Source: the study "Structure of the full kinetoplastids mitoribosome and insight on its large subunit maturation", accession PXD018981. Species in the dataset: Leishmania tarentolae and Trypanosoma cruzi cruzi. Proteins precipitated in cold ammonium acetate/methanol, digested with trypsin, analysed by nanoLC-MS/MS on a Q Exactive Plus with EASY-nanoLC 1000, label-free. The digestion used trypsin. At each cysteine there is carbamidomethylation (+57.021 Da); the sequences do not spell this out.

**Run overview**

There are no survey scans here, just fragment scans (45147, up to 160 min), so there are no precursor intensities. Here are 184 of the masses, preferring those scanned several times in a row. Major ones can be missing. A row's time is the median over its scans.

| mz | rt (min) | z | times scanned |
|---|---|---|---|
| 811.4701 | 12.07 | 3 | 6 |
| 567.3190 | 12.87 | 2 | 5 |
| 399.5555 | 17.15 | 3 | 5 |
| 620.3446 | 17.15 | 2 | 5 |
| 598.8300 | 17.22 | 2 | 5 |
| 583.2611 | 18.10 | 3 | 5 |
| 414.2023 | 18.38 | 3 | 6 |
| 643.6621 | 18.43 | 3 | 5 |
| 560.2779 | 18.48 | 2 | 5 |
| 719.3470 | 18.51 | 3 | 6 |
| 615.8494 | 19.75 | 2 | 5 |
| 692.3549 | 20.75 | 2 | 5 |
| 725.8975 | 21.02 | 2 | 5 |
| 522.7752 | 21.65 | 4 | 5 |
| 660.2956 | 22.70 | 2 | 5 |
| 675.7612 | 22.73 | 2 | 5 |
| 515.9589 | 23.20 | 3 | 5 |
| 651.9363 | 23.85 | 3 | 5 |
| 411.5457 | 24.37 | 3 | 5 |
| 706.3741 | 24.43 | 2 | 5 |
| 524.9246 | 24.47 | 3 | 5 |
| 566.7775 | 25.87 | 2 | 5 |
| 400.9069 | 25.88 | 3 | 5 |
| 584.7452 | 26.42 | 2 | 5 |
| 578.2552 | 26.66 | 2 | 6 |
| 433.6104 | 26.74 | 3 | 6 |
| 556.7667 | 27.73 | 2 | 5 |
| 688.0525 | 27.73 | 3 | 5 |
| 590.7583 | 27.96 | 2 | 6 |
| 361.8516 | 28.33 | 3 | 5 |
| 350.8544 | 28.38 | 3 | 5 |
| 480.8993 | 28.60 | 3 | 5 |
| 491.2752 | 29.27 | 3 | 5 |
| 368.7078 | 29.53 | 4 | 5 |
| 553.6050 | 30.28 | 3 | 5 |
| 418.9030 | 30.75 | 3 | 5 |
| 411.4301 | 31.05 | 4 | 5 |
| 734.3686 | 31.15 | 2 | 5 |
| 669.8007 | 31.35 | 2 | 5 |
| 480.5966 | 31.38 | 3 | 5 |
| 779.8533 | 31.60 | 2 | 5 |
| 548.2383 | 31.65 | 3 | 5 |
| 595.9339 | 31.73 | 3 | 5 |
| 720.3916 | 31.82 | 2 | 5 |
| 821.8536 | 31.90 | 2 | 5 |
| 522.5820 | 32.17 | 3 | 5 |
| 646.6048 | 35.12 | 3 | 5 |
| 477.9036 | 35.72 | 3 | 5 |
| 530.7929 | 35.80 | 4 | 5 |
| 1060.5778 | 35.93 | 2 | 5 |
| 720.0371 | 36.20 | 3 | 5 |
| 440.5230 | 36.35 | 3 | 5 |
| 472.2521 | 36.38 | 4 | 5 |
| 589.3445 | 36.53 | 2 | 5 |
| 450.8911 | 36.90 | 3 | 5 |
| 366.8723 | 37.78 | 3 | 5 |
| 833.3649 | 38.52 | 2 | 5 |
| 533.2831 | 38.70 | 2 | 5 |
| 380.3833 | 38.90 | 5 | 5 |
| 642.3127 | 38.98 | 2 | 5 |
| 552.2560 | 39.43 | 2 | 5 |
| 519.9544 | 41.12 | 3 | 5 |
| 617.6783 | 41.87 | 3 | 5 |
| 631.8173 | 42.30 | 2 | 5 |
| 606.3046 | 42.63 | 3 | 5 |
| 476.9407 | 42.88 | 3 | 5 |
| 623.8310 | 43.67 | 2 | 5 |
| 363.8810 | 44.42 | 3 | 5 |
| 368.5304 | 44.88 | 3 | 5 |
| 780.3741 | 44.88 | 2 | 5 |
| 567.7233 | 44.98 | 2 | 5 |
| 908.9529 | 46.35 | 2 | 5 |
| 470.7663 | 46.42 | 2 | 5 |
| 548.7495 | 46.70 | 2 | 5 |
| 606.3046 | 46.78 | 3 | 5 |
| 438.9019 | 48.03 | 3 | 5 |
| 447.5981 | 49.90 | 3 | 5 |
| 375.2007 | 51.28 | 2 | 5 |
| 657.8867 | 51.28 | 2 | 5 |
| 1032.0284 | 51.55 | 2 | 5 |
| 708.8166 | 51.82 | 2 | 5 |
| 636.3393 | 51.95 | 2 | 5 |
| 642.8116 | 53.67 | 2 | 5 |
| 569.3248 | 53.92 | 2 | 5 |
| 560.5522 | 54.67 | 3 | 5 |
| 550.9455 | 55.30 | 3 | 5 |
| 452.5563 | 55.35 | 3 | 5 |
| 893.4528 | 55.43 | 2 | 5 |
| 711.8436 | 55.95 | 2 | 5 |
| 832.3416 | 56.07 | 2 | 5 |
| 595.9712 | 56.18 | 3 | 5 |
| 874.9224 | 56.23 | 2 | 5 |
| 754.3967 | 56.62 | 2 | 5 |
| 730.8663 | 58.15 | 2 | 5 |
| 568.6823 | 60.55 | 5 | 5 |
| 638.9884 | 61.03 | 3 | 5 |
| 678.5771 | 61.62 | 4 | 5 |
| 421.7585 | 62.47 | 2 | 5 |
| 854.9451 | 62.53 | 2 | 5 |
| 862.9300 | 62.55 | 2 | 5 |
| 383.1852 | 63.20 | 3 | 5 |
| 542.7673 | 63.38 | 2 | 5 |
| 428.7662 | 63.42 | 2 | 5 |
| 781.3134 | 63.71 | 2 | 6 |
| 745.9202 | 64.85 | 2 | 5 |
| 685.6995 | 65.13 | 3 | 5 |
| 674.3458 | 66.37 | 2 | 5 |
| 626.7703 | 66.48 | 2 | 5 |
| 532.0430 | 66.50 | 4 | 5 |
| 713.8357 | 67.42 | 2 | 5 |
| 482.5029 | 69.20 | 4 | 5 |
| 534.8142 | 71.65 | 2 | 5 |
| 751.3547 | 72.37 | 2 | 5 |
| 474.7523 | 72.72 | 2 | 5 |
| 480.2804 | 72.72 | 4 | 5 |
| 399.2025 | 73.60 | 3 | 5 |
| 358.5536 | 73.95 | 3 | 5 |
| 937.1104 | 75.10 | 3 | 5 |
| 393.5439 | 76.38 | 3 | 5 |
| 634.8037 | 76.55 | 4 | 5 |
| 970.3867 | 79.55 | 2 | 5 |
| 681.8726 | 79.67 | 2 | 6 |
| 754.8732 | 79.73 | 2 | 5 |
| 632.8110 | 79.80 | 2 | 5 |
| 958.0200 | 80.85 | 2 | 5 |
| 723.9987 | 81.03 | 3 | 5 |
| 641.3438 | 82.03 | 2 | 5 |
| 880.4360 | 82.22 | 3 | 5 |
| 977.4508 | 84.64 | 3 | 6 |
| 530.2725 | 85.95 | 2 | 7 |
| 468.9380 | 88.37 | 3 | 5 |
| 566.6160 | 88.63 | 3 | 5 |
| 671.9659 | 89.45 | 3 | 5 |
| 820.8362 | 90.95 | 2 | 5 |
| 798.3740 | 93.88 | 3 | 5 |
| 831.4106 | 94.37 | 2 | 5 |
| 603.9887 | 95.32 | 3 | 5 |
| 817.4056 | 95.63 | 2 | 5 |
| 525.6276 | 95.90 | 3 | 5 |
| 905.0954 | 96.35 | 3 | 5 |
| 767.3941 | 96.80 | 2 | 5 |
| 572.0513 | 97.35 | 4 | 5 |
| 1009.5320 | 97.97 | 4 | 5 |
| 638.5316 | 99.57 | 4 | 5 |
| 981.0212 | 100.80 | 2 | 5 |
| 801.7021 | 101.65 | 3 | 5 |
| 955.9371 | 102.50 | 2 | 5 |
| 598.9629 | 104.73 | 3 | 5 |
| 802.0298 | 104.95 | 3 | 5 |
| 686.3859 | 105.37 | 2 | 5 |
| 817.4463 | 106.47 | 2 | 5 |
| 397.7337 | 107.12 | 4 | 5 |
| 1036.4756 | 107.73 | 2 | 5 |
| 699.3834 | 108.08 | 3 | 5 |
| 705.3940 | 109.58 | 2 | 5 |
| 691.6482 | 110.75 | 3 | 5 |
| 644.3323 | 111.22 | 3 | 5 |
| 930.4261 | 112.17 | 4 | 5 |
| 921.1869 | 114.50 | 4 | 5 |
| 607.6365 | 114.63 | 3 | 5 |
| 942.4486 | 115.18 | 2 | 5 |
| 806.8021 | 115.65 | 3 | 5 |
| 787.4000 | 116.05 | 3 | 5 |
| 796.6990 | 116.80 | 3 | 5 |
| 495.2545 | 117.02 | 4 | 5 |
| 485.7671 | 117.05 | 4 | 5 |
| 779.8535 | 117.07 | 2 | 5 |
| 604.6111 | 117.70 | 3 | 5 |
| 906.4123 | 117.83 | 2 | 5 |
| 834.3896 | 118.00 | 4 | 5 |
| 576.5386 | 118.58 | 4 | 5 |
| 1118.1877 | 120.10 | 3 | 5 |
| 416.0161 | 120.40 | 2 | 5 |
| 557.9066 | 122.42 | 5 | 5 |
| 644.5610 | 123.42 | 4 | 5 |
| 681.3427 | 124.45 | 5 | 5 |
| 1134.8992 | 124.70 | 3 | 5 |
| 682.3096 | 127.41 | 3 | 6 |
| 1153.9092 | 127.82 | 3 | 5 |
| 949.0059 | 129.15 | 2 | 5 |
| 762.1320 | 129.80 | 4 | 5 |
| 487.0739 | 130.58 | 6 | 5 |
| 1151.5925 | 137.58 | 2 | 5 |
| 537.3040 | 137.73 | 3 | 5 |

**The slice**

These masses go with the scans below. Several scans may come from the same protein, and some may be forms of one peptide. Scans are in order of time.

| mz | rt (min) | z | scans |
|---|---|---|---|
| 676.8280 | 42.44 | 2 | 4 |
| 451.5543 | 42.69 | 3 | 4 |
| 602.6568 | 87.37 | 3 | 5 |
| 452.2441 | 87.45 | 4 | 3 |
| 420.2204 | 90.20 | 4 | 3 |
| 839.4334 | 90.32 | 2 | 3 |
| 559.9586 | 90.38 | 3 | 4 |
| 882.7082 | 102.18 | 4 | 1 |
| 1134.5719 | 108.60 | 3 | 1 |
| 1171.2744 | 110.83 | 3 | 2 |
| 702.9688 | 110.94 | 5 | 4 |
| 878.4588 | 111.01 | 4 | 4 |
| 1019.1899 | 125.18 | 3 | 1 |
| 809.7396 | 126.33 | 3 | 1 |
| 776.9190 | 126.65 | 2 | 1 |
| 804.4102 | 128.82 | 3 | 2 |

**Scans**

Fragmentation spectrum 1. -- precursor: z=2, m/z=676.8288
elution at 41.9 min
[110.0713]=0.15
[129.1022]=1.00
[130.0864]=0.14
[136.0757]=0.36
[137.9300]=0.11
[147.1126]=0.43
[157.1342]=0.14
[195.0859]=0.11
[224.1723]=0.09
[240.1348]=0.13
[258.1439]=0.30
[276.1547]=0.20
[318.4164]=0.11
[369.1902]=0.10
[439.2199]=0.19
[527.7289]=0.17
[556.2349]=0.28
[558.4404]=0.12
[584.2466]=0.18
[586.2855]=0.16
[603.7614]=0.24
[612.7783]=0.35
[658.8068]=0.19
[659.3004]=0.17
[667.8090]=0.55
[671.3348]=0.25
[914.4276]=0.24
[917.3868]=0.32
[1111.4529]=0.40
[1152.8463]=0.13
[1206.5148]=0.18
What each peak is: y1+ +K at 147.1126 | y2+ +E at 276.1547 | y3+ +Y at 439.2199 | y4+ +F at 586.2855 | y7+ +SDE at 917.3868 | y8++ +H at 527.7289 | y9+ +G at 1111.4529 | y9++ at 556.2349 | y10++ +L at 612.7783 | b8+ at 914.4276 | y1-H2O+ at 129.1022 | y1-NH3+ at 130.0864 | y2-H2O+ at 258.1439 | b2-H2O+ at 224.1723 | GH internal at 195.0859 | immonium H at 110.0713 | immonium Y at 136.0757
ID: KLGHSDEFYEK (prob. 99%)

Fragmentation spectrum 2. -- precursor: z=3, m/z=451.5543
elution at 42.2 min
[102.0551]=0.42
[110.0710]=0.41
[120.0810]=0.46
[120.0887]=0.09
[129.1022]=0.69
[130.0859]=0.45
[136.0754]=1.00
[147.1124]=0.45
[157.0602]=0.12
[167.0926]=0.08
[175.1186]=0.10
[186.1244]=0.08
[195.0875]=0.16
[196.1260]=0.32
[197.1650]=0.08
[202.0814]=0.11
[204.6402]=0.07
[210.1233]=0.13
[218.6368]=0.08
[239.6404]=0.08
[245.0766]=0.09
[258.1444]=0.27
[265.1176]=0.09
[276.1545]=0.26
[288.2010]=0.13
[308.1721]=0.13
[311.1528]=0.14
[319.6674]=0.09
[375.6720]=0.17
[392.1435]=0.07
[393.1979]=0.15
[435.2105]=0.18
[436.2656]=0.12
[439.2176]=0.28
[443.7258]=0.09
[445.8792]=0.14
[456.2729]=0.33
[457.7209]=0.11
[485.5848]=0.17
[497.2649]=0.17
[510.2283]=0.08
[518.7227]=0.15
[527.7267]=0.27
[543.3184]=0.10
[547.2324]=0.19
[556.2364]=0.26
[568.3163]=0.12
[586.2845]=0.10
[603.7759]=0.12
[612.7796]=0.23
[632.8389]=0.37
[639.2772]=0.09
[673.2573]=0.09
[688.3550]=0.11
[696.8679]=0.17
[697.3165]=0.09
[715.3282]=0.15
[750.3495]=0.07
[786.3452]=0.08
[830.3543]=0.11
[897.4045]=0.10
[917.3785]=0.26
The same neutral mass as scan 1, at another charge and at about the same time. The peaks in common include scan 1's y1+, y2+, y3+, y4+, y7+, y8++, y9++ and y10++.
What each peak is: y1+ +K at 147.1124 | y2+ +E at 276.1545 | y3+ +Y at 439.2176 | y4+ +F at 586.2845 | y5+ +E at 715.3282 | y6+ +D at 830.3543 | y7+ +S at 917.3785 | y8++ +H at 527.7267 | y9++ +G at 556.2364 | y10++ +L at 612.7796 | b4+ at 436.2656 | b4++ at 218.6368 | b6++ +SD at 319.6674 | b8++ +EF at 457.7209 | b10++ +YE at 603.7759 | y1-H2O+ at 129.1022 | y1-NH3+ at 130.0859 | y2-H2O+ at 258.1444 | y5-H2O+ at 697.3165 | y8-H2O++ at 518.7227 | y9-H2O++ at 547.2324 | b4-NH3++ at 210.1233 | b6-NH3++ at 311.1528 | b7-NH3++ at 375.6720 | b8-NH3+ at 897.4045 | precursor-NH3+++ at 445.8792 | GH-CO internal at 167.0926 | GH internal at 195.0875 | DE internal at 245.0766 | LGH internal at 308.1721 | DEF internal at 392.1435 | immonium E at 102.0551 | immonium H at 110.0710 | immonium F at 120.0810 | immonium Y at 136.0754
ID: KLGHSDEFYEK (prob. 99%)

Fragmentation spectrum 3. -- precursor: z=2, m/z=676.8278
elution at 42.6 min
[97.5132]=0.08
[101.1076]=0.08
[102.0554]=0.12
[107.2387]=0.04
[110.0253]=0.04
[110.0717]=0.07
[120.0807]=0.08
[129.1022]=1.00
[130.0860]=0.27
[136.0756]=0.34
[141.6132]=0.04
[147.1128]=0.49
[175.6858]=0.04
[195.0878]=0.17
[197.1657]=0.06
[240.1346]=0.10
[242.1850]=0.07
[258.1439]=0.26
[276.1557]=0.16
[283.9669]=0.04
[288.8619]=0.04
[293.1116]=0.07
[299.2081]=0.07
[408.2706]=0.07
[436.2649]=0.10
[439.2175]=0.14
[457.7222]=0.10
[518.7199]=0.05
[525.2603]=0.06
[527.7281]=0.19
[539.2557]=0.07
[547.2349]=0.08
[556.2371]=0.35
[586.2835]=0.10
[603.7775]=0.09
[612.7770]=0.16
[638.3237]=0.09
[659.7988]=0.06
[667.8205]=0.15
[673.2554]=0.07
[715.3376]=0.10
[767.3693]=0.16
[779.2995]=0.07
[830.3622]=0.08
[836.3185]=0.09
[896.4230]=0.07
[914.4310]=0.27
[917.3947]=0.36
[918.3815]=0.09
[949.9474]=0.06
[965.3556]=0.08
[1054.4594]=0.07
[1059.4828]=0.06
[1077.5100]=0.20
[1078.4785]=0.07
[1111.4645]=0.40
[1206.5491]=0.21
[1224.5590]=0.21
Same neutral mass as scan 2, at another charge and at about the same time. Recurring here: scan 2's y3+, y4+, y5+, y6+, y7+, y8++, y9++ and y10++.
What each peak is: y1+ +K at 147.1128 | y2+ +E at 276.1557 | y3+ +Y at 439.2175 | y4+ +F at 586.2835 | y5+ +E at 715.3376 | y6+ +D at 830.3622 | y7+ +S at 917.3947 | y8+ +H at 1054.4594 | y8++ at 527.7281 | y9+ +G at 1111.4645 | y9++ at 556.2371 | y10+ +L at 1224.5590 | y10++ at 612.7770 | b2+ +KL at 242.1850 | b3+ +G at 299.2081 | b4+ +H at 436.2649 | b6+ +SD at 638.3237 | b7+ +E at 767.3693 | b8+ +F at 914.4310 | b8++ at 457.7222 | b9+ +Y at 1077.5100 | b9++ at 539.2557 | b10+ +E at 1206.5491 | b10++ at 603.7775 | y1-H2O+ at 129.1022 | y1-NH3+ at 130.0860 | y2-H2O+ at 258.1439 | y8-H2O++ at 518.7199 | y9-H2O++ at 547.2349 | b8-H2O+ at 896.4230 | b9-H2O+ at 1059.4828 | a1+ at 101.1076 | a4+ at 408.2706 | precursor-H2O++ at 667.8205 | GH internal at 195.0878 | YE internal at 293.1116 | immonium E at 102.0554 | immonium H at 110.0717 | immonium F at 120.0807 | immonium Y at 136.0756
ID: KLGHSDEFYEK (prob. 99%)

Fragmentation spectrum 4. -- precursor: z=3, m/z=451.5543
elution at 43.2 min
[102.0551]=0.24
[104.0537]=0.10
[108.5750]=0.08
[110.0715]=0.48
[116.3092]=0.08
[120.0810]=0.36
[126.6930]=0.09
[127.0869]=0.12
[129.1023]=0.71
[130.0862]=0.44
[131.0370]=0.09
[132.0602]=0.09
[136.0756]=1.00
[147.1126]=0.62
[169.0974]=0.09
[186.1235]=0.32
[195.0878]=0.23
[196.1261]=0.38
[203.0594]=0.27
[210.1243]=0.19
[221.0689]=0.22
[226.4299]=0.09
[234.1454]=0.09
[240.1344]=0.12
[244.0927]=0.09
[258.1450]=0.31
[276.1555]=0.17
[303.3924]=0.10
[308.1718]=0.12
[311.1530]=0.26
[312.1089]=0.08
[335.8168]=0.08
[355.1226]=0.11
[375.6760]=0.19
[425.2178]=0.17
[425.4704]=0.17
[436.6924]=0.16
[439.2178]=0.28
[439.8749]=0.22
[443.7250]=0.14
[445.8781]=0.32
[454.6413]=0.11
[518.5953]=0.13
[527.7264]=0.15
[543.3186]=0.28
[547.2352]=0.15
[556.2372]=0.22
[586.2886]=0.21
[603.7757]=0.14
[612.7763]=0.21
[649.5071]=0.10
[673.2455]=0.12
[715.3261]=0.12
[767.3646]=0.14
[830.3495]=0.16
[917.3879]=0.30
Same precursor as scan 2. Recurring here: scan 2's y3+, y4+, y5+, y6+, y7+, y8++, y9++ and y10++.
What each peak is: y1+ +K at 147.1126 | y2+ +E at 276.1555 | y3+ +Y at 439.2178 | y4+ +F at 586.2886 | y5+ +E at 715.3261 | y6+ +D at 830.3495 | y7+ +S at 917.3879 | y8++ +H at 527.7264 | y9++ +G at 556.2372 | y10++ +L at 612.7763 | b7+ at 767.3646 | b10++ +FYE at 603.7757 | y1-H2O+ at 129.1023 | y1-NH3+ at 130.0862 | y2-H2O+ at 258.1450 | y9-H2O++ at 547.2352 | b4-NH3++ at 210.1243 | b6-NH3++ at 311.1530 | b7-NH3++ at 375.6760 | precursor-NH3+++ at 445.8781 | GH internal at 195.0878 | LGH internal at 308.1718 | immonium E at 102.0551 | immonium H at 110.0715 | immonium F at 120.0810 | immonium Y at 136.0756
ID: KLGHSDEFYEK (prob. 99%)

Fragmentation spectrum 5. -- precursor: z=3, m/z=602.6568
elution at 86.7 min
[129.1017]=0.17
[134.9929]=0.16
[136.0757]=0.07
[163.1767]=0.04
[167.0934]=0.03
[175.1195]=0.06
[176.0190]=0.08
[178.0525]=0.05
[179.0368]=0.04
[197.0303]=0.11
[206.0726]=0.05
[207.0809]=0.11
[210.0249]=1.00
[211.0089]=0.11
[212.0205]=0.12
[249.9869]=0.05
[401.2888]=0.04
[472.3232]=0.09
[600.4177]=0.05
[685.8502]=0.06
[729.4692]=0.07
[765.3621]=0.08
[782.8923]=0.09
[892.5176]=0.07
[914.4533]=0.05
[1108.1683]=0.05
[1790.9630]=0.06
Compared with scan 1, this peptide measures about 453.31 Da heavier. Moved by the same mass, divided by the ion's charge: that scan's y1+ to 600.4177 (y5+ here), y2+ to 729.4692 (y6+ here), y3+ to 892.5176 (y7+ here), y9++ to 782.8923 (y13++ here).
What each peak is: y1+ +R at 175.1195 | y3+ +LL at 401.2888 | y4+ +A at 472.3232 | y5+ +K at 600.4177 | y6+ +E at 729.4692 | y7+ +Y at 892.5176 | y11++ at 685.8502 | y13++ +GH at 782.8923 | b8+ at 914.4533 | immonium Y at 136.0757
ID: KLGHSDEFYEKALLR (prob. 99%)

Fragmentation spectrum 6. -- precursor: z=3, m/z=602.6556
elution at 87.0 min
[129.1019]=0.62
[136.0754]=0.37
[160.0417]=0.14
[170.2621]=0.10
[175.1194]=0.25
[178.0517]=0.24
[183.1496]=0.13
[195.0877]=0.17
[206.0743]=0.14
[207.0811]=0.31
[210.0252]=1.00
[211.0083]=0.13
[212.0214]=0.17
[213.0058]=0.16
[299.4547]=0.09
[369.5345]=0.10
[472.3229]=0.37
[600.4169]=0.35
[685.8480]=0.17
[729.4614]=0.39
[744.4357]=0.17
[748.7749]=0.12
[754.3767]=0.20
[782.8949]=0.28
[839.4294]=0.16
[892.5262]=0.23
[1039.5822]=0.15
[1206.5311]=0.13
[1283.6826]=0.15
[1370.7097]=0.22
Same precursor as scan 5 and at about the same time. Recurring here: scan 5's y1+, y4+, y5+, y6+, y7+, y11++ and y13++.
What each peak is: y1+ +R at 175.1194 | y4+ +ALL at 472.3229 | y5+ +K at 600.4169 | y6+ +E at 729.4614 | y7+ +Y at 892.5262 | y8+ +F at 1039.5822 | y10+ +DE at 1283.6826 | y11+ +S at 1370.7097 | y11++ at 685.8480 | y12++ +H at 754.3767 | y13++ +G at 782.8949 | y14++ +L at 839.4294 | b10+ at 1206.5311 | GH internal at 195.0877 | immonium Y at 136.0754
ID: KLGHSDEFYEKALLR (prob. 99%)

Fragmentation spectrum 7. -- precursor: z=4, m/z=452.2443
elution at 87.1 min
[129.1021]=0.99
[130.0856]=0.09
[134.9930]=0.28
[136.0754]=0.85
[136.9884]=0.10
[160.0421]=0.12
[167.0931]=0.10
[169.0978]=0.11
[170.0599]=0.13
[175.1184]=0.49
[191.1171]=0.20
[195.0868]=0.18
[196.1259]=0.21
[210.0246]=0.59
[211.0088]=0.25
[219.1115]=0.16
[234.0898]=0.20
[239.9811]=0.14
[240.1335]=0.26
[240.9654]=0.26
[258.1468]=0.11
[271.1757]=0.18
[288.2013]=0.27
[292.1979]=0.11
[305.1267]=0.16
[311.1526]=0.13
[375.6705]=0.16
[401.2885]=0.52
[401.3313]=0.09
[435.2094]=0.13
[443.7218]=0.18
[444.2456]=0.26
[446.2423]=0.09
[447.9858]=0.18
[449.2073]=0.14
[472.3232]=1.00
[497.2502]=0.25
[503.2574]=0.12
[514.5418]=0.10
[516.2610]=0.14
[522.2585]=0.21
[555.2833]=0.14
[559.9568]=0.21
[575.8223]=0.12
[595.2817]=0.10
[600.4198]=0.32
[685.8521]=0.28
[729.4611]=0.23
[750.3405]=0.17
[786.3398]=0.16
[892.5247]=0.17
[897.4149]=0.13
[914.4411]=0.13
Same neutral mass as scan 5, at another charge and at about the same time. Recurring here: scan 5's b8+, y1+, y3+, y4+, y5+, y6+, y7+ and y11++.
What each peak is: y1+ +R at 175.1184 | y2+ +L at 288.2013 | y3+ +L at 401.2885 | y4+ +A at 472.3232 | y5+ +K at 600.4198 | y6+ +E at 729.4611 | y7+ +Y at 892.5247 | y11++ at 685.8521 | y12+++ +H at 503.2574 | y13+++ +G at 522.2585 | y14+++ +L at 559.9568 | b8+ at 914.4411 | y2-NH3+ at 271.1757 | y5-NH3++ at 292.1979 | y9-H2O++ at 575.8223 | b6-NH3++ at 311.1526 | b7-NH3+ at 750.3405 | b7-NH3++ at 375.6705 | b8-NH3+ at 897.4149 | b8-NH3++ at 449.2073 | precursor-NH3++++ at 447.9858 | GH-CO internal at 167.0931 | GH internal at 195.0868 | EK-H2O internal at 240.1335 | EK internal at 258.1468 | immonium Y at 136.0754
ID: KLGHSDEFYEKALLR (prob. 99%)

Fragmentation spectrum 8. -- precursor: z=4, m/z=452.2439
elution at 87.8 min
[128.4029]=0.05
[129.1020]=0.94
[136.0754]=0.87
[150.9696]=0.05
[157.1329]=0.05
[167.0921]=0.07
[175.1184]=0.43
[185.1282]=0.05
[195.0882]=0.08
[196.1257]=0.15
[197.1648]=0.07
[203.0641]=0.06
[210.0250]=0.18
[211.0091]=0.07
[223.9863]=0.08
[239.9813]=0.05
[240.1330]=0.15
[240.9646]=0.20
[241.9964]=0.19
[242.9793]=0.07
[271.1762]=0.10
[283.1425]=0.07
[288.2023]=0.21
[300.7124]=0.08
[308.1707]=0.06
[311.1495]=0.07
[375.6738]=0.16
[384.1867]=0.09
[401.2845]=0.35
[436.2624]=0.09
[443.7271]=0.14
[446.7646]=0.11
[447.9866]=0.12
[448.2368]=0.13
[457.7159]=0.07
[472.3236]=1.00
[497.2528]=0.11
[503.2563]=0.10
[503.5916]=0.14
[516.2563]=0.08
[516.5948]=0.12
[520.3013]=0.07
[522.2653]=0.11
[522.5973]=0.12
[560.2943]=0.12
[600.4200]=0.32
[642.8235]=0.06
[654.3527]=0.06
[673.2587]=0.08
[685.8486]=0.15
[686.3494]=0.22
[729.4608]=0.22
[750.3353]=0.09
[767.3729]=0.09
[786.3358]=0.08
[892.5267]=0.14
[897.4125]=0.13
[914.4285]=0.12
Same neutral mass as scan 6, at another charge. Recurring here: scan 6's y1+, y4+, y5+, y6+, y7+ and y11++.
What each peak is: y1+ +R at 175.1184 | y2+ +L at 288.2023 | y3+ +L at 401.2845 | y4+ +A at 472.3236 | y5+ +K at 600.4200 | y5++ at 300.7124 | y6+ +E at 729.4608 | y7+ +Y at 892.5267 | y7++ at 446.7646 | y8++ +F at 520.3013 | y11++ +SDE at 685.8486 | y12+++ +H at 503.2563 | y13+++ +G at 522.2653 | b4+ at 436.2624 | b7+ +SDE at 767.3729 | b7++ at 384.1867 | b8+ +F at 914.4285 | b8++ at 457.7159 | y2-NH3+ at 271.1762 | b6-NH3++ at 311.1495 | b7-NH3+ at 750.3353 | b7-NH3++ at 375.6738 | b8-NH3+ at 897.4125 | precursor-NH3++++ at 447.9866 | AL-CO internal at 157.1329 | GH-CO internal at 167.0921 | AL internal at 185.1282 | GH internal at 195.0882 | SD internal at 203.0641 | LGH internal at 308.1707 | immonium Y at 136.0754 | precursor-NH3++++ M+1 at 448.2368 | y12+++ M+1 at 503.5916 | y13+++ M+1 at 522.5973 | y11++ M+1 at 686.3494
ID: KLGHSDEFYEKALLR (prob. 99%)

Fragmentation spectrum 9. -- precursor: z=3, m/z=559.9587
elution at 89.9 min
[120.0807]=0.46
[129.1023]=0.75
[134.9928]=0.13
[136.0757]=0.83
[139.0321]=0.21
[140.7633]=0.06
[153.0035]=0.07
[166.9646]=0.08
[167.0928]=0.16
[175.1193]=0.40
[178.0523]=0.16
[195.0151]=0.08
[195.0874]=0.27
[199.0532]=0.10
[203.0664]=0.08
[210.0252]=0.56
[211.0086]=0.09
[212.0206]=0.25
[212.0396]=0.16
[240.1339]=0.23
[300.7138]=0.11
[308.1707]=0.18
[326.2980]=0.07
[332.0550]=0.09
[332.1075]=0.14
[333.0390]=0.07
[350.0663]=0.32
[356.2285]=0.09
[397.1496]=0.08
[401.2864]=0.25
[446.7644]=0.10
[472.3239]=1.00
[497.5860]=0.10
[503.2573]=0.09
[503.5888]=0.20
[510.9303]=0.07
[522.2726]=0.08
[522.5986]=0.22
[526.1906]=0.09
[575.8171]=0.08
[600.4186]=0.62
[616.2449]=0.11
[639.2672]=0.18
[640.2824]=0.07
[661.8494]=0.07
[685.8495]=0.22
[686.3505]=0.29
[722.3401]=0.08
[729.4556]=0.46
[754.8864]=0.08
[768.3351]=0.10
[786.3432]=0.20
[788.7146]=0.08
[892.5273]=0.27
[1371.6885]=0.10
Compared with scan 6, this peptide measures about 128.09 Da lighter. Shared peaks include scan 6's y1+, y4+, y5+, y6+, y7+ and y11++.
What each peak is: y1+ +R at 175.1193 | y3+ +LL at 401.2864 | y4+ +A at 472.3239 | y5+ +K at 600.4186 | y5++ at 300.7138 | y6+ +E at 729.4556 | y7+ +Y at 892.5273 | y7++ at 446.7644 | y11++ at 685.8495 | y12+++ +H at 503.2573 | b3+ +LGH at 308.1707 | b6+ +SDE at 639.2672 | b7+ +F at 786.3432 | y6-H2O++ at 356.2285 | y9-H2O++ at 575.8171 | b7-H2O+ at 768.3351 | GH-CO internal at 167.0928 | GH internal at 195.0874 | SD internal at 203.0664 | SDE internal at 332.1075 | immonium F at 120.0807 | immonium Y at 136.0757 | y11++ M+1 at 686.3505
ID: LGHSDEFYEKALLR (prob. 99%)

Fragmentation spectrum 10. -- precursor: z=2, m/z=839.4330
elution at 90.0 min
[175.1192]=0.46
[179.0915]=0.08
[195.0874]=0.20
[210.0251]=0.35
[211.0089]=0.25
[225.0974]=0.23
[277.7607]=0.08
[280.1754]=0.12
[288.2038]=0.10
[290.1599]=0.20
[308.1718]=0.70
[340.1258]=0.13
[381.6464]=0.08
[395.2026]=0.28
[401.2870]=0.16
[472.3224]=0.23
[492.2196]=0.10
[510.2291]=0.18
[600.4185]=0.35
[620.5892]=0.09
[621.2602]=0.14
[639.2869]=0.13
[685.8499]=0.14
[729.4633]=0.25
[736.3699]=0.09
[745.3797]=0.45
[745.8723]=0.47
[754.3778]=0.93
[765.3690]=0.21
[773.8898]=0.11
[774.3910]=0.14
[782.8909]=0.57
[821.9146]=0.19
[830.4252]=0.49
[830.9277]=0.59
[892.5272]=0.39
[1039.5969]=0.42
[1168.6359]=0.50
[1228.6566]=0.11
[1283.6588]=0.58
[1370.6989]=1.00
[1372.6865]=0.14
The same neutral mass as scan 9, at another charge and at about the same time. The peaks in common include that scan's b3+, y1+, y3+, y4+, y5+, y6+, y7+ and y11++.
What each peak is: y1+ +R at 175.1192 | y2+ +L at 288.2038 | y3+ +L at 401.2870 | y4+ +A at 472.3224 | y5+ +K at 600.4185 | y6+ +E at 729.4633 | y7+ +Y at 892.5272 | y8+ +F at 1039.5969 | y9+ +E at 1168.6359 | y10+ +D at 1283.6588 | y11+ +S at 1370.6989 | y11++ at 685.8499 | y12++ +H at 754.3778 | y13++ +G at 782.8909 | b3+ +LGH at 308.1718 | b4+ +S at 395.2026 | b5+ +D at 510.2291 | b11++ at 639.2869 | y12-H2O++ at 745.3797 | y12-NH3++ at 745.8723 | y13-H2O++ at 773.8898 | y13-NH3++ at 774.3910 | b3-H2O+ at 290.1599 | b5-H2O+ at 492.2196 | b6-H2O+ at 621.2602 | a3+ at 280.1754 | precursor-H2O++ at 830.4252 | precursor-NH3++ at 830.9277 | GH internal at 195.0874 | HS internal at 225.0974 | HSD internal at 340.1258
ID: LGHSDEFYEKALLR (prob. 99%)

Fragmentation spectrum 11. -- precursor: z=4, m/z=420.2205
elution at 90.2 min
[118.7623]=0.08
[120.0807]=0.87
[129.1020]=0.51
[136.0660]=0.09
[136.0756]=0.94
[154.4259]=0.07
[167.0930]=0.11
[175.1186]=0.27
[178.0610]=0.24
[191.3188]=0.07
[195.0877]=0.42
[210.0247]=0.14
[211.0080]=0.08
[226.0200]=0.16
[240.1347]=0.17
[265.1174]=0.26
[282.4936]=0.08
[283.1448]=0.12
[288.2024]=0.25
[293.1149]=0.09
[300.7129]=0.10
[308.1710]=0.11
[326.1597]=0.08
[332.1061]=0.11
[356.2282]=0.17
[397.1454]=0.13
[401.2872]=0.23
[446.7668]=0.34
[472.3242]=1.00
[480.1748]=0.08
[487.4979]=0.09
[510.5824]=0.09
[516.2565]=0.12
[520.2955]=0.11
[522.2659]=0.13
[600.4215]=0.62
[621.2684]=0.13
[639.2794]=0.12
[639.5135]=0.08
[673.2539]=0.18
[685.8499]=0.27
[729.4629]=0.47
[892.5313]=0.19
The same neutral mass as scan 9, in a different charge state and at about the same time. The peaks in common include scan 9's y3+, y4+, y5+, y5++, y6+, y7+, y7++ and y11++.
What each peak is: y1+ +R at 175.1186 | y2+ +L at 288.2024 | y3+ +L at 401.2872 | y4+ +A at 472.3242 | y5+ +K at 600.4215 | y5++ at 300.7129 | y6+ +E at 729.4629 | y7+ +Y at 892.5313 | y7++ at 446.7668 | y8++ +F at 520.2955 | y11++ +SDE at 685.8499 | y13+++ +GH at 522.2659 | b3+ +LGH at 308.1710 | b6+ +SDE at 639.2794 | y6-H2O++ at 356.2282 | b6-H2O+ at 621.2684 | GH-CO internal at 167.0930 | GH internal at 195.0877 | YE-CO internal at 265.1174 | YE internal at 293.1149 | SDE internal at 332.1061 | GHSD internal at 397.1454 | immonium F at 120.0807 | immonium Y at 136.0756
ID: LGHSDEFYEKALLR (prob. 99%)

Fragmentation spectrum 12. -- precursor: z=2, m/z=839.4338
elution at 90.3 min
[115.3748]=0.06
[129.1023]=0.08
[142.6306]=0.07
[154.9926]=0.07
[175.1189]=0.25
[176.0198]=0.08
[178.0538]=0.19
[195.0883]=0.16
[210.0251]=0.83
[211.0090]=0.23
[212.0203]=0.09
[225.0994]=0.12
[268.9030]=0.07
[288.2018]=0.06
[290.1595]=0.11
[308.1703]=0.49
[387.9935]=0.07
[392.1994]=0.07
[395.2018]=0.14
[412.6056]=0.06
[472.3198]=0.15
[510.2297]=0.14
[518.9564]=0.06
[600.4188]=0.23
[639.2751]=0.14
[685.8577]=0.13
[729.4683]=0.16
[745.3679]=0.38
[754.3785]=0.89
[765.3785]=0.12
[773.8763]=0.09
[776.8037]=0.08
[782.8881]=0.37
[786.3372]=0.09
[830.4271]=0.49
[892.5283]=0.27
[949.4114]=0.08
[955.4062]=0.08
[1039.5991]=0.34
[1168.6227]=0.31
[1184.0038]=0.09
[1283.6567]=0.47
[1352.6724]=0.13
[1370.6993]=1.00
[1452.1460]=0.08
Same neutral mass as scan 11, in a different charge state and at about the same time. The peaks in common include scan 11's b6+, y1+, y2+, y4+, y5+, y6+, y7+ and y11++.
What each peak is: y1+ +R at 175.1189 | y2+ +L at 288.2018 | y4+ +AL at 472.3198 | y5+ +K at 600.4188 | y6+ +E at 729.4683 | y7+ +Y at 892.5283 | y8+ +F at 1039.5991 | y9+ +E at 1168.6227 | y10+ +D at 1283.6567 | y11+ +S at 1370.6993 | y11++ at 685.8577 | y12++ +H at 754.3785 | y13++ +G at 782.8881 | b3+ +LGH at 308.1703 | b4+ +S at 395.2018 | b5+ +D at 510.2297 | b6+ +E at 639.2751 | b7+ +F at 786.3372 | b8+ +Y at 949.4114 | y11-H2O+ at 1352.6724 | y12-H2O++ at 745.3679 | y13-H2O++ at 773.8763 | b3-H2O+ at 290.1595 | precursor-H2O++ at 830.4271 | GH internal at 195.0883 | HS internal at 225.0994
ID: LGHSDEFYEKALLR (prob. 99%)

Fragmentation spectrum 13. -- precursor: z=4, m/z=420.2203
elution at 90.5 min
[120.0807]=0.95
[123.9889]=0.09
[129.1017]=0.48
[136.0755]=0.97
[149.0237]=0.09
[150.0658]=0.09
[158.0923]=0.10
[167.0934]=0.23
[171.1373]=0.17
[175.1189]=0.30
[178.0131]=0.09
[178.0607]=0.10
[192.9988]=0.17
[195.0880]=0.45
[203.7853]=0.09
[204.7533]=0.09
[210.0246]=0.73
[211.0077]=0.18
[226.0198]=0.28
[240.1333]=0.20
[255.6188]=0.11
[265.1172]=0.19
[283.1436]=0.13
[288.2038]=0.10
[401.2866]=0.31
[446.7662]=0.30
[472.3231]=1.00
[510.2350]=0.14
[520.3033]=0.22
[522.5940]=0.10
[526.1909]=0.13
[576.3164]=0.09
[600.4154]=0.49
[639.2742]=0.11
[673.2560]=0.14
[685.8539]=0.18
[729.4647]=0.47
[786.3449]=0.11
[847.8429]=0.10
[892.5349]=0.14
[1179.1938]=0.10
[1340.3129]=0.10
Same neutral mass as scan 10, at another charge. Shared peaks include scan 10's y1+, y2+, y3+, y4+, y5+, y6+, y7+ and y11++.
What each peak is: y1+ +R at 175.1189 | y2+ +L at 288.2038 | y3+ +L at 401.2866 | y4+ +A at 472.3231 | y5+ +K at 600.4154 | y6+ +E at 729.4647 | y7+ +Y at 892.5349 | y7++ at 446.7662 | y8++ +F at 520.3033 | y11++ +SDE at 685.8539 | b5+ at 510.2350 | b5++ at 255.6188 | b6+ +E at 639.2742 | b7+ +F at 786.3449 | y1-NH3+ at 158.0923 | y9-NH3++ at 576.3164 | GH-CO internal at 167.0934 | GH internal at 195.0880 | immonium F at 120.0807 | immonium Y at 136.0755
ID: LGHSDEFYEKALLR (prob. 99%)

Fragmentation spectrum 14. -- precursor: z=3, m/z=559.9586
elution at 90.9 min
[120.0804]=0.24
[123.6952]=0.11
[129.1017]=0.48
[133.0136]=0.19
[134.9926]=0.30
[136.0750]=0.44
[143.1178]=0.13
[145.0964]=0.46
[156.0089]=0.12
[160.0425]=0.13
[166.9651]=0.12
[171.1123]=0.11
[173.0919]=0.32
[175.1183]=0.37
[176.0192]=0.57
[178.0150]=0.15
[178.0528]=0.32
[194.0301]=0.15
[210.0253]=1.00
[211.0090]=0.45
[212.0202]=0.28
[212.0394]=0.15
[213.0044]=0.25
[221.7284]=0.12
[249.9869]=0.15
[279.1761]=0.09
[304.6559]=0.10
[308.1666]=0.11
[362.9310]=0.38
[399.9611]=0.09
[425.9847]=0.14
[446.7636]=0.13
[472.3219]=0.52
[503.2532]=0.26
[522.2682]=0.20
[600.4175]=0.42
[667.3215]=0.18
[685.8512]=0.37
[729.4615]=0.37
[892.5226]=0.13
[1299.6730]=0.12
The same precursor as scan 9. Shared peaks include that scan's y1+, y4+, y5+, y6+, y7+, y7++, y11++ and y12+++.
What each peak is: y1+ +R at 175.1183 | y4+ +ALL at 472.3219 | y5+ +K at 600.4175 | y6+ +E at 729.4615 | y7+ +Y at 892.5226 | y7++ at 446.7636 | y11++ at 685.8512 | y12+++ +H at 503.2532 | b2+ +LG at 171.1123 | b3+ +H at 308.1666 | a2+ at 143.1178 | immonium F at 120.0804 | immonium Y at 136.0750
ID: LGHSDEFYEKALLR (prob. 99%)

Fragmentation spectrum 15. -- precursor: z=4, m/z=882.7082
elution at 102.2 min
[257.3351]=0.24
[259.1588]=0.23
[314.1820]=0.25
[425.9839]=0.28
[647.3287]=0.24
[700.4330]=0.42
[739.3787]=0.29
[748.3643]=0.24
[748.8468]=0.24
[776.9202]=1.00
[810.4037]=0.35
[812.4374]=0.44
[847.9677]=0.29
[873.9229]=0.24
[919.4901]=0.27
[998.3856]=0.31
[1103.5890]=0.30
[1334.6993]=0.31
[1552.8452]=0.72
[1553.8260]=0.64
What each peak is: y6+ at 700.4330 | y15+ at 1552.8452 | y15++ at 776.9202 | y16++ +A at 812.4374 | y17++ +A at 847.9677 | b18++ at 739.3787 | b20++ +AA at 810.4037
ID: GLGGGGGGVTM[+15.9949]PAHAVAAAAAAAAAPGAAAQEEVPKAEKK with an M+1 precursor (prob. 60%)

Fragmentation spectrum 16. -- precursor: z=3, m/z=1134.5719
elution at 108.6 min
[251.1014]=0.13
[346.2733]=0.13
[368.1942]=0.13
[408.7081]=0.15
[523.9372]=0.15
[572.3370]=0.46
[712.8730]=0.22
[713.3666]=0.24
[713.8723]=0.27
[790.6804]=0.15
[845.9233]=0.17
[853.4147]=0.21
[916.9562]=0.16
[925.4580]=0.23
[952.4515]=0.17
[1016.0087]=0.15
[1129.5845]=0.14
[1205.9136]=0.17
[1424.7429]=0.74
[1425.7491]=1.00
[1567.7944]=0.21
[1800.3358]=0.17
What each peak is: y5+ at 572.3370 | y14+ at 1424.7429 | y14++ at 712.8730 | b10+ at 713.3666 | b21++ at 845.9233 | b23++ +AA at 916.9562 | PGAAA internal at 368.1942 | y14+ M+1 at 1425.7491
ID: GLGGGGGGVTM[+15.9949]PAHAVAAAAAAAAAPGAAAQEEVPKAEK with an M+3 precursor (prob. 55%)

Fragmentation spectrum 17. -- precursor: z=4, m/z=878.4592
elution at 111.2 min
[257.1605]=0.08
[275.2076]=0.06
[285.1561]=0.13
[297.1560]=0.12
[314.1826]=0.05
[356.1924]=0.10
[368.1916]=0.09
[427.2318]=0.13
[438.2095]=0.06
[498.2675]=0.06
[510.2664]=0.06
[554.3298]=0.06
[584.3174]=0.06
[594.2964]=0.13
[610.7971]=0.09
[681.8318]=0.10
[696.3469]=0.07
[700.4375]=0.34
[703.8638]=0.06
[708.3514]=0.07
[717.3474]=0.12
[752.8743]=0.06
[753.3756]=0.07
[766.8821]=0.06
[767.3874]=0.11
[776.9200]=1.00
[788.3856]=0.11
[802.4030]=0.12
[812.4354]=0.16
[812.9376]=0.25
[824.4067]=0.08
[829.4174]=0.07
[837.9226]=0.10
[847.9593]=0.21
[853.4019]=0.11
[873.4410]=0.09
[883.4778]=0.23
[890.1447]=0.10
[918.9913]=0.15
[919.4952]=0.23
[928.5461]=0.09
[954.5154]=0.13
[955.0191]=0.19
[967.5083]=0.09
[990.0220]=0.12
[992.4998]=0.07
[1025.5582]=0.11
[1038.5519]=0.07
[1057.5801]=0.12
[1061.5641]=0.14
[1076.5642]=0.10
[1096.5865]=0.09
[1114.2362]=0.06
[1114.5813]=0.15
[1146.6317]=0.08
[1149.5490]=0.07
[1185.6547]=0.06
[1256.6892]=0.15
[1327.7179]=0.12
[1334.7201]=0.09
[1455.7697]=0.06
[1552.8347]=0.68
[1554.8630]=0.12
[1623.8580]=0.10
What each peak is: y2+ +KK at 275.2076 | y6+ at 700.4375 | y8+ +EV at 928.5461 | y9+ +E at 1057.5801 | y10+ +Q at 1185.6547 | y11+ +A at 1256.6892 | y12+ +A at 1327.7179 | y14+ +GA at 1455.7697 | y15+ +P at 1552.8347 | y15++ at 776.9200 | y16+ +A at 1623.8580 | y16++ at 812.4354 | y17++ +A at 847.9593 | y18++ +A at 883.4778 | y19++ +A at 918.9913 | y20++ +A at 954.5154 | y21++ +A at 990.0220 | y22++ +A at 1025.5582 | y24++ +AA at 1096.5865 | y38+++ at 1114.2362 | b4+ at 285.1561 | b14+ at 1149.5490 | b15++ +A at 610.7971 | b19++ at 766.8821 | b20++ +A at 802.4030 | b21++ +A at 837.9226 | b22++ +A at 873.4410 | y10-H2O++ at 584.3174 | b7-H2O+ at 438.2095 | b9-H2O+ at 594.2964 | a4+ at 257.1605 | AAPG internal at 297.1560 | PGAAA internal at 368.1916 | PKAEK internal at 554.3298 | b19++ M+1 at 767.3874 | y16++ M+1 at 812.9376 | y19++ M+1 at 919.4952 | y20++ M+1 at 955.0191
ID: GLGGGGGGVTMPAHAVAAAAAAAAAPGAAAQEEVPKAEKK (prob. 99%)

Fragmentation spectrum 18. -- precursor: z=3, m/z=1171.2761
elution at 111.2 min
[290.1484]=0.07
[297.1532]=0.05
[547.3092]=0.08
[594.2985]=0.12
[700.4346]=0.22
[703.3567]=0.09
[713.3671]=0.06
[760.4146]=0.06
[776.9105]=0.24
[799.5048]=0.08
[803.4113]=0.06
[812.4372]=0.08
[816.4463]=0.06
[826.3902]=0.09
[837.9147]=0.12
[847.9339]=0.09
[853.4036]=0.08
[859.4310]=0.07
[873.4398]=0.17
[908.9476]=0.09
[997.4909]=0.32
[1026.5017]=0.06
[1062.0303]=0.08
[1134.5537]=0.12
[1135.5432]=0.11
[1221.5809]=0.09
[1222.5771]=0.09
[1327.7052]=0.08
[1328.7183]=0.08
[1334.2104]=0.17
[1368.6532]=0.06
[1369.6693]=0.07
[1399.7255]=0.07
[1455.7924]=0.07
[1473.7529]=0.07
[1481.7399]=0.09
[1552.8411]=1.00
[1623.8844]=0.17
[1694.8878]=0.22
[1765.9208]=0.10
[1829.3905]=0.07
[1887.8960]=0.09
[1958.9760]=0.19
What each peak is: y6+ at 700.4346 | y7+ +V at 799.5048 | y12+ at 1327.7052 | y14+ +GA at 1455.7924 | y15+ +P at 1552.8411 | y15++ at 776.9105 | y16+ +A at 1623.8844 | y16++ at 812.4372 | y17+ +A at 1694.8878 | y18+ +A at 1765.9208 | y29++ at 1334.2104 | y30++ +M at 1399.7255 | b10+ at 713.3671 | b21++ at 837.9147 | b22++ +A at 873.4398 | b23++ +A at 908.9476 | b25+ +AA at 1958.9760 | b9-H2O+ at 594.2985 | b11-H2O+ at 826.3902 | AAPG internal at 297.1532 | y12+ M+1 at 1328.7183
ID: GLGGGGGGVTMPAHAVAAAAAAAAAPGAAAQEEVPKAEKK with an M+1 precursor (prob. 90%)

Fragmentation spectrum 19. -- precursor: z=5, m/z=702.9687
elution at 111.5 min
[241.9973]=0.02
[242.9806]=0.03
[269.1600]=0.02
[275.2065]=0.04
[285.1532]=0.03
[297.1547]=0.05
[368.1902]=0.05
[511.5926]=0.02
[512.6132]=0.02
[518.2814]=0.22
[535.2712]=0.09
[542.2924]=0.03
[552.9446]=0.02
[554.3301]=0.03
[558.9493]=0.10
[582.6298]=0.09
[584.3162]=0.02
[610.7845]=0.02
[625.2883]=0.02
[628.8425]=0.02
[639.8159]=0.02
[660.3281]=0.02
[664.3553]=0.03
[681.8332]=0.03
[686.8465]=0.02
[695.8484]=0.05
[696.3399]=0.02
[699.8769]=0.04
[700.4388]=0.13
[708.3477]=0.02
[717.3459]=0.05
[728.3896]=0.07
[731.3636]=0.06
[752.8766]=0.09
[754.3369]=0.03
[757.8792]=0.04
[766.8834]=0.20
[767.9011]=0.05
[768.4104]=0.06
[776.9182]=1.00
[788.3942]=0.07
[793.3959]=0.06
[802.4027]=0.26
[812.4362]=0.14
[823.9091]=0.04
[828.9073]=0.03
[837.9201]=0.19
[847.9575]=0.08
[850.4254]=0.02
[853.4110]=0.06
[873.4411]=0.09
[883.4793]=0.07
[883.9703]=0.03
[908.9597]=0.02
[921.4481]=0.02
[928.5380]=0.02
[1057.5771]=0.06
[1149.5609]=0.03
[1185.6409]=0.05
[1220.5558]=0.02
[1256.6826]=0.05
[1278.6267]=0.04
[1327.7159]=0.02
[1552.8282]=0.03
Same neutral mass as scan 17, at another charge and at about the same time. Recurring here: that scan's y10+, y11+, y12+, y15+, y15++, y16++, y17++ and y18++.
What each peak is: y2+ +KK at 275.2065 | y6+ at 700.4388 | y8+ +EV at 928.5380 | y9+ +E at 1057.5771 | y10+ +Q at 1185.6409 | y11+ +A at 1256.6826 | y11++ at 628.8425 | y12+ +A at 1327.7159 | y12++ at 664.3553 | y13++ +A at 699.8769 | y14++ +G at 728.3896 | y15+ +P at 1552.8282 | y15++ at 776.9182 | y15+++ at 518.2814 | y16++ +A at 812.4362 | y17++ +A at 847.9575 | y18++ +A at 883.4793 | b4+ at 285.1532 | b14+ at 1149.5609 | b15++ +A at 610.7845 | b16++ +V at 660.3281 | b17++ +A at 695.8484 | b18++ +A at 731.3636 | b19++ +A at 766.8834 | b20++ +A at 802.4027 | b21++ +A at 837.9201 | b22++ +A at 873.4411 | b23++ +A at 908.9597 | y10-H2O++ at 584.3162 | y15-H2O++ at 767.9011 | y15-NH3++ at 768.4104 | b17-H2O++ at 686.8465 | b19-H2O++ at 757.8792 | b20-H2O++ at 793.3959 | b21-H2O++ at 828.9073 | AAPG internal at 297.1547 | PGAAA internal at 368.1902 | PKAEK internal at 554.3301
ID: GLGGGGGGVTMPAHAVAAAAAAAAAPGAAAQEEVPKAEKK (prob. 99%)

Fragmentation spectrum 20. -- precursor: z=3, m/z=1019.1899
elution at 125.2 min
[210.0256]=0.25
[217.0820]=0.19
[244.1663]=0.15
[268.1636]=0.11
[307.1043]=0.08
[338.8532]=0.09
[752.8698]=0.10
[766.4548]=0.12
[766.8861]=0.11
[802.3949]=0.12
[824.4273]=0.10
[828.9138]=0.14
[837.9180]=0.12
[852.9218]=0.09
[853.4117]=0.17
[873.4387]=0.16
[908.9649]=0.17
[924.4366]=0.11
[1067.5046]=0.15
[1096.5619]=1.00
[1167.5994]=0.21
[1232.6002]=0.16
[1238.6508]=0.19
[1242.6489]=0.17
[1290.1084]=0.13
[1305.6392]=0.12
What each peak is: y2+ +PK at 244.1663 | y11+ at 1096.5619 | y12+ +A at 1167.5994 | y13+ +A at 1238.6508 | b19++ at 766.8861 | b20++ +A at 802.3949 | b21++ +A at 837.9180 | b22++ +A at 873.4387 | b23++ +A at 908.9649 | y19-NH3++ at 824.4273 | b21-H2O++ at 828.9138
ID: GLGGGGGGVTMPAHAVAAAAAAAAAPGAAAQEEVPK with an M+1 precursor (prob. 60%)

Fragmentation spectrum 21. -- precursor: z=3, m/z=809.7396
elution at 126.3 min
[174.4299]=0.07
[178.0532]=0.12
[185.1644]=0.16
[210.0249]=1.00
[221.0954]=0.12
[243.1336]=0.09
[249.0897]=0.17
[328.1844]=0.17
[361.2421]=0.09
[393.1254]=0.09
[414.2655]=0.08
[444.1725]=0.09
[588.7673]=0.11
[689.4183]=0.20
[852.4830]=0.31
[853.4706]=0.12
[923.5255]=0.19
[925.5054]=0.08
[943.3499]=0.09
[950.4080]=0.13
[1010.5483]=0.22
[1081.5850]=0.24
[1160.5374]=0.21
What each peak is: y3+ +TLK at 361.2421 | y6+ +SQL at 689.4183 | y7+ +Y at 852.4830 | y8+ +A at 923.5255 | y9+ +S at 1010.5483 | y10+ +A at 1081.5850 | b2+ +M[+15.9949]T at 249.0897 | a2+ at 221.0954
ID: M[+15.9949]TSNSNPKLDELASAYSQLTLK (prob. 90%)

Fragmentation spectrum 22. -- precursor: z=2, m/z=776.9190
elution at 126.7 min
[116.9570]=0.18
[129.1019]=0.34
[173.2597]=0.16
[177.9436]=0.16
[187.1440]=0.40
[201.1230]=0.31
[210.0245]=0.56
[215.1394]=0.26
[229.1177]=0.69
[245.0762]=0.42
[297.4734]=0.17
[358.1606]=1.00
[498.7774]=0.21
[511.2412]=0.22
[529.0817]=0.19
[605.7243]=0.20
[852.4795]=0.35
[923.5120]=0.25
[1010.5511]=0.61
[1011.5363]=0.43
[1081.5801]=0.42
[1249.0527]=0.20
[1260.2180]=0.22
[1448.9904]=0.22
What each peak is: y7+ at 852.4795 | y8+ +A at 923.5120 | y9+ +S at 1010.5511 | y10+ +A at 1081.5801 | b2+ +LD at 229.1177 | b3+ +E at 358.1606 | y1-H2O+ at 129.1019 | a2+ at 201.1230 | LT-CO internal at 187.1440 | LT internal at 215.1394 | DE internal at 245.0762
ID: LDELASAYSQLTLK with an M+1 precursor (prob. 90%)

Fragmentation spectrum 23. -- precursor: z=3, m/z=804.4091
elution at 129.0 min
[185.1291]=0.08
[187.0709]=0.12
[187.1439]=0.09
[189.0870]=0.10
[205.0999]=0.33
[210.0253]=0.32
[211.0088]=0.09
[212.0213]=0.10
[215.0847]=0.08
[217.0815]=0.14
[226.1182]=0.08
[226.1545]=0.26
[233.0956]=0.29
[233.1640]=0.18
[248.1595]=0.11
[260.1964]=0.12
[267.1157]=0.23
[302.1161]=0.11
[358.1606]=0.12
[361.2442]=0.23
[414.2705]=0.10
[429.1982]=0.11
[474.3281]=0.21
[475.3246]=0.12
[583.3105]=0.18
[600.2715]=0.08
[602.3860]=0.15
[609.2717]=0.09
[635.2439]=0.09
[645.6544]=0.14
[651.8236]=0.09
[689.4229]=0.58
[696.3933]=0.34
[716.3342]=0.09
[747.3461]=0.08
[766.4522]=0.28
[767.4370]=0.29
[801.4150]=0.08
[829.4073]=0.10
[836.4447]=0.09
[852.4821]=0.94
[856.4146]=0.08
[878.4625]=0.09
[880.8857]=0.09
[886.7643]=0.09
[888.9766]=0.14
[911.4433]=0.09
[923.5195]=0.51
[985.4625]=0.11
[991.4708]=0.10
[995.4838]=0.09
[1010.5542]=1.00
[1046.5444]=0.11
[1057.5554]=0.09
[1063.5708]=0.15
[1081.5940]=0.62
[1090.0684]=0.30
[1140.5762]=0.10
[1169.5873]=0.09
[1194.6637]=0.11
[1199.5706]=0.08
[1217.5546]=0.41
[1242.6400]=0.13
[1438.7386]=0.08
Compared with scan 21, the neutral mass is about 15.99 Da lighter. Recurring here: that scan's y3+, y6+, y7+, y8+, y9+ and y10+. Shifted by that mass: that scan's b2+ to 233.0956.
What each peak is: y2+ +LK at 260.1964 | y3+ +T at 361.2442 | y4+ +L at 474.3281 | y5+ +Q at 602.3860 | y6+ +S at 689.4229 | y7+ +Y at 852.4821 | y8+ +A at 923.5195 | y9+ +S at 1010.5542 | y10+ +A at 1081.5940 | y11+ +L at 1194.6637 | y13+ +DE at 1438.7386 | y16++ +PKL at 888.9766 | y19++ +NSN at 1046.5444 | y20++ +S at 1090.0684 | y21++ +T at 1140.5762 | b2+ +MT at 233.0956 | b6+ at 635.2439 | b11+ at 1217.5546 | b11++ at 609.2717 | y10-H2O+ at 1063.5708 | b2-H2O+ at 215.0847 | b3-H2O+ at 302.1161 | b11-H2O++ at 600.2715 | a2+ at 205.0999 | LA internal at 185.1291 | TS internal at 189.0870 | PK internal at 226.1545 | LDE internal at 358.1606 | DELA internal at 429.1982 | PKLDE internal at 583.3105 | PKLDEL internal at 696.3933
ID: MTSNSNPKLDELASAYSQLTLK (prob. 99%)

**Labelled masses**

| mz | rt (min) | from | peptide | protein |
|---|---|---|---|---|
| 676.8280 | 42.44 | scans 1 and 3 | KLGHSDEFYEK | Putative 60S ribosomal protein (A0A2V2V4E5) |
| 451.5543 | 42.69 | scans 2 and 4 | KLGHSDEFYEK | Putative 60S ribosomal protein (A0A2V2V4E5) |
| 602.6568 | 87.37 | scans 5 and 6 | KLGHSDEFYEKALLR | Putative 60S ribosomal protein (A0A2V2V4E5) |
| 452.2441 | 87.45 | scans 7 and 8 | KLGHSDEFYEKALLR | Putative 60S ribosomal protein (A0A2V2V4E5) |
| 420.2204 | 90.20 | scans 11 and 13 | LGHSDEFYEKALLR | Putative 60S ribosomal protein (A0A2V2V4E5) |
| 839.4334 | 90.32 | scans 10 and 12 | LGHSDEFYEKALLR | Putative 60S ribosomal protein (A0A2V2V4E5) |
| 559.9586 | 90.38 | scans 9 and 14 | LGHSDEFYEKALLR | Putative 60S ribosomal protein (A0A2V2V4E5) |
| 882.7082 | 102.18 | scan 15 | GLGGGGGGVTM[+15.9949]PAHAVAAAAAAAAAPGAAAQEEVPKAEKK with an M+1 precursor (uncertain) | Putative 60S ribosomal protein (A0A2V2V4E5), if the peptide is right |
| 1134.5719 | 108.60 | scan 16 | GLGGGGGGVTM[+15.9949]PAHAVAAAAAAAAAPGAAAQEEVPKAEK with an M+3 precursor (uncertain) | Putative 60S ribosomal protein (A0A2V2V4E5), if the peptide is right |
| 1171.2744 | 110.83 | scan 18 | GLGGGGGGVTMPAHAVAAAAAAAAAPGAAAQEEVPKAEKK with an M+1 precursor | Putative 60S ribosomal protein (A0A2V2V4E5) |
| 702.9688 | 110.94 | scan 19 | GLGGGGGGVTMPAHAVAAAAAAAAAPGAAAQEEVPKAEKK | Putative 60S ribosomal protein (A0A2V2V4E5) |
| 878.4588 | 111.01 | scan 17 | GLGGGGGGVTMPAHAVAAAAAAAAAPGAAAQEEVPKAEKK | Putative 60S ribosomal protein (A0A2V2V4E5) |
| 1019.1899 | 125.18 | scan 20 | GLGGGGGGVTMPAHAVAAAAAAAAAPGAAAQEEVPK with an M+1 precursor (uncertain) | Putative 60S ribosomal protein (A0A2V2V4E5), if the peptide is right |
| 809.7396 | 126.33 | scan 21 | M[+15.9949]TSNSNPKLDELASAYSQLTLK | Putative 60S ribosomal protein (A0A2V2V4E5) |
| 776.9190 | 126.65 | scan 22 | LDELASAYSQLTLK with an M+1 precursor | Putative 60S ribosomal protein (A0A2V2V4E5) |
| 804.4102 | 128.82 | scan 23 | MTSNSNPKLDELASAYSQLTLK | Putative 60S ribosomal protein (A0A2V2V4E5) |

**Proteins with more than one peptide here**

- Scans 1, 2, 3, 4, 5, 6, 7, 8, 9, 10, 11, 12, 13, 14, 17, 18, 19, 21, 22 and 23: 6 peptides of Putative 60S ribosomal protein (C3747_344g27, A0A2V2V4E5, Trypanosoma cruzi). These scans cover residues 23-44 and 56-110 of its 184 residues. Scans 15, 16 and 20 may belong here too.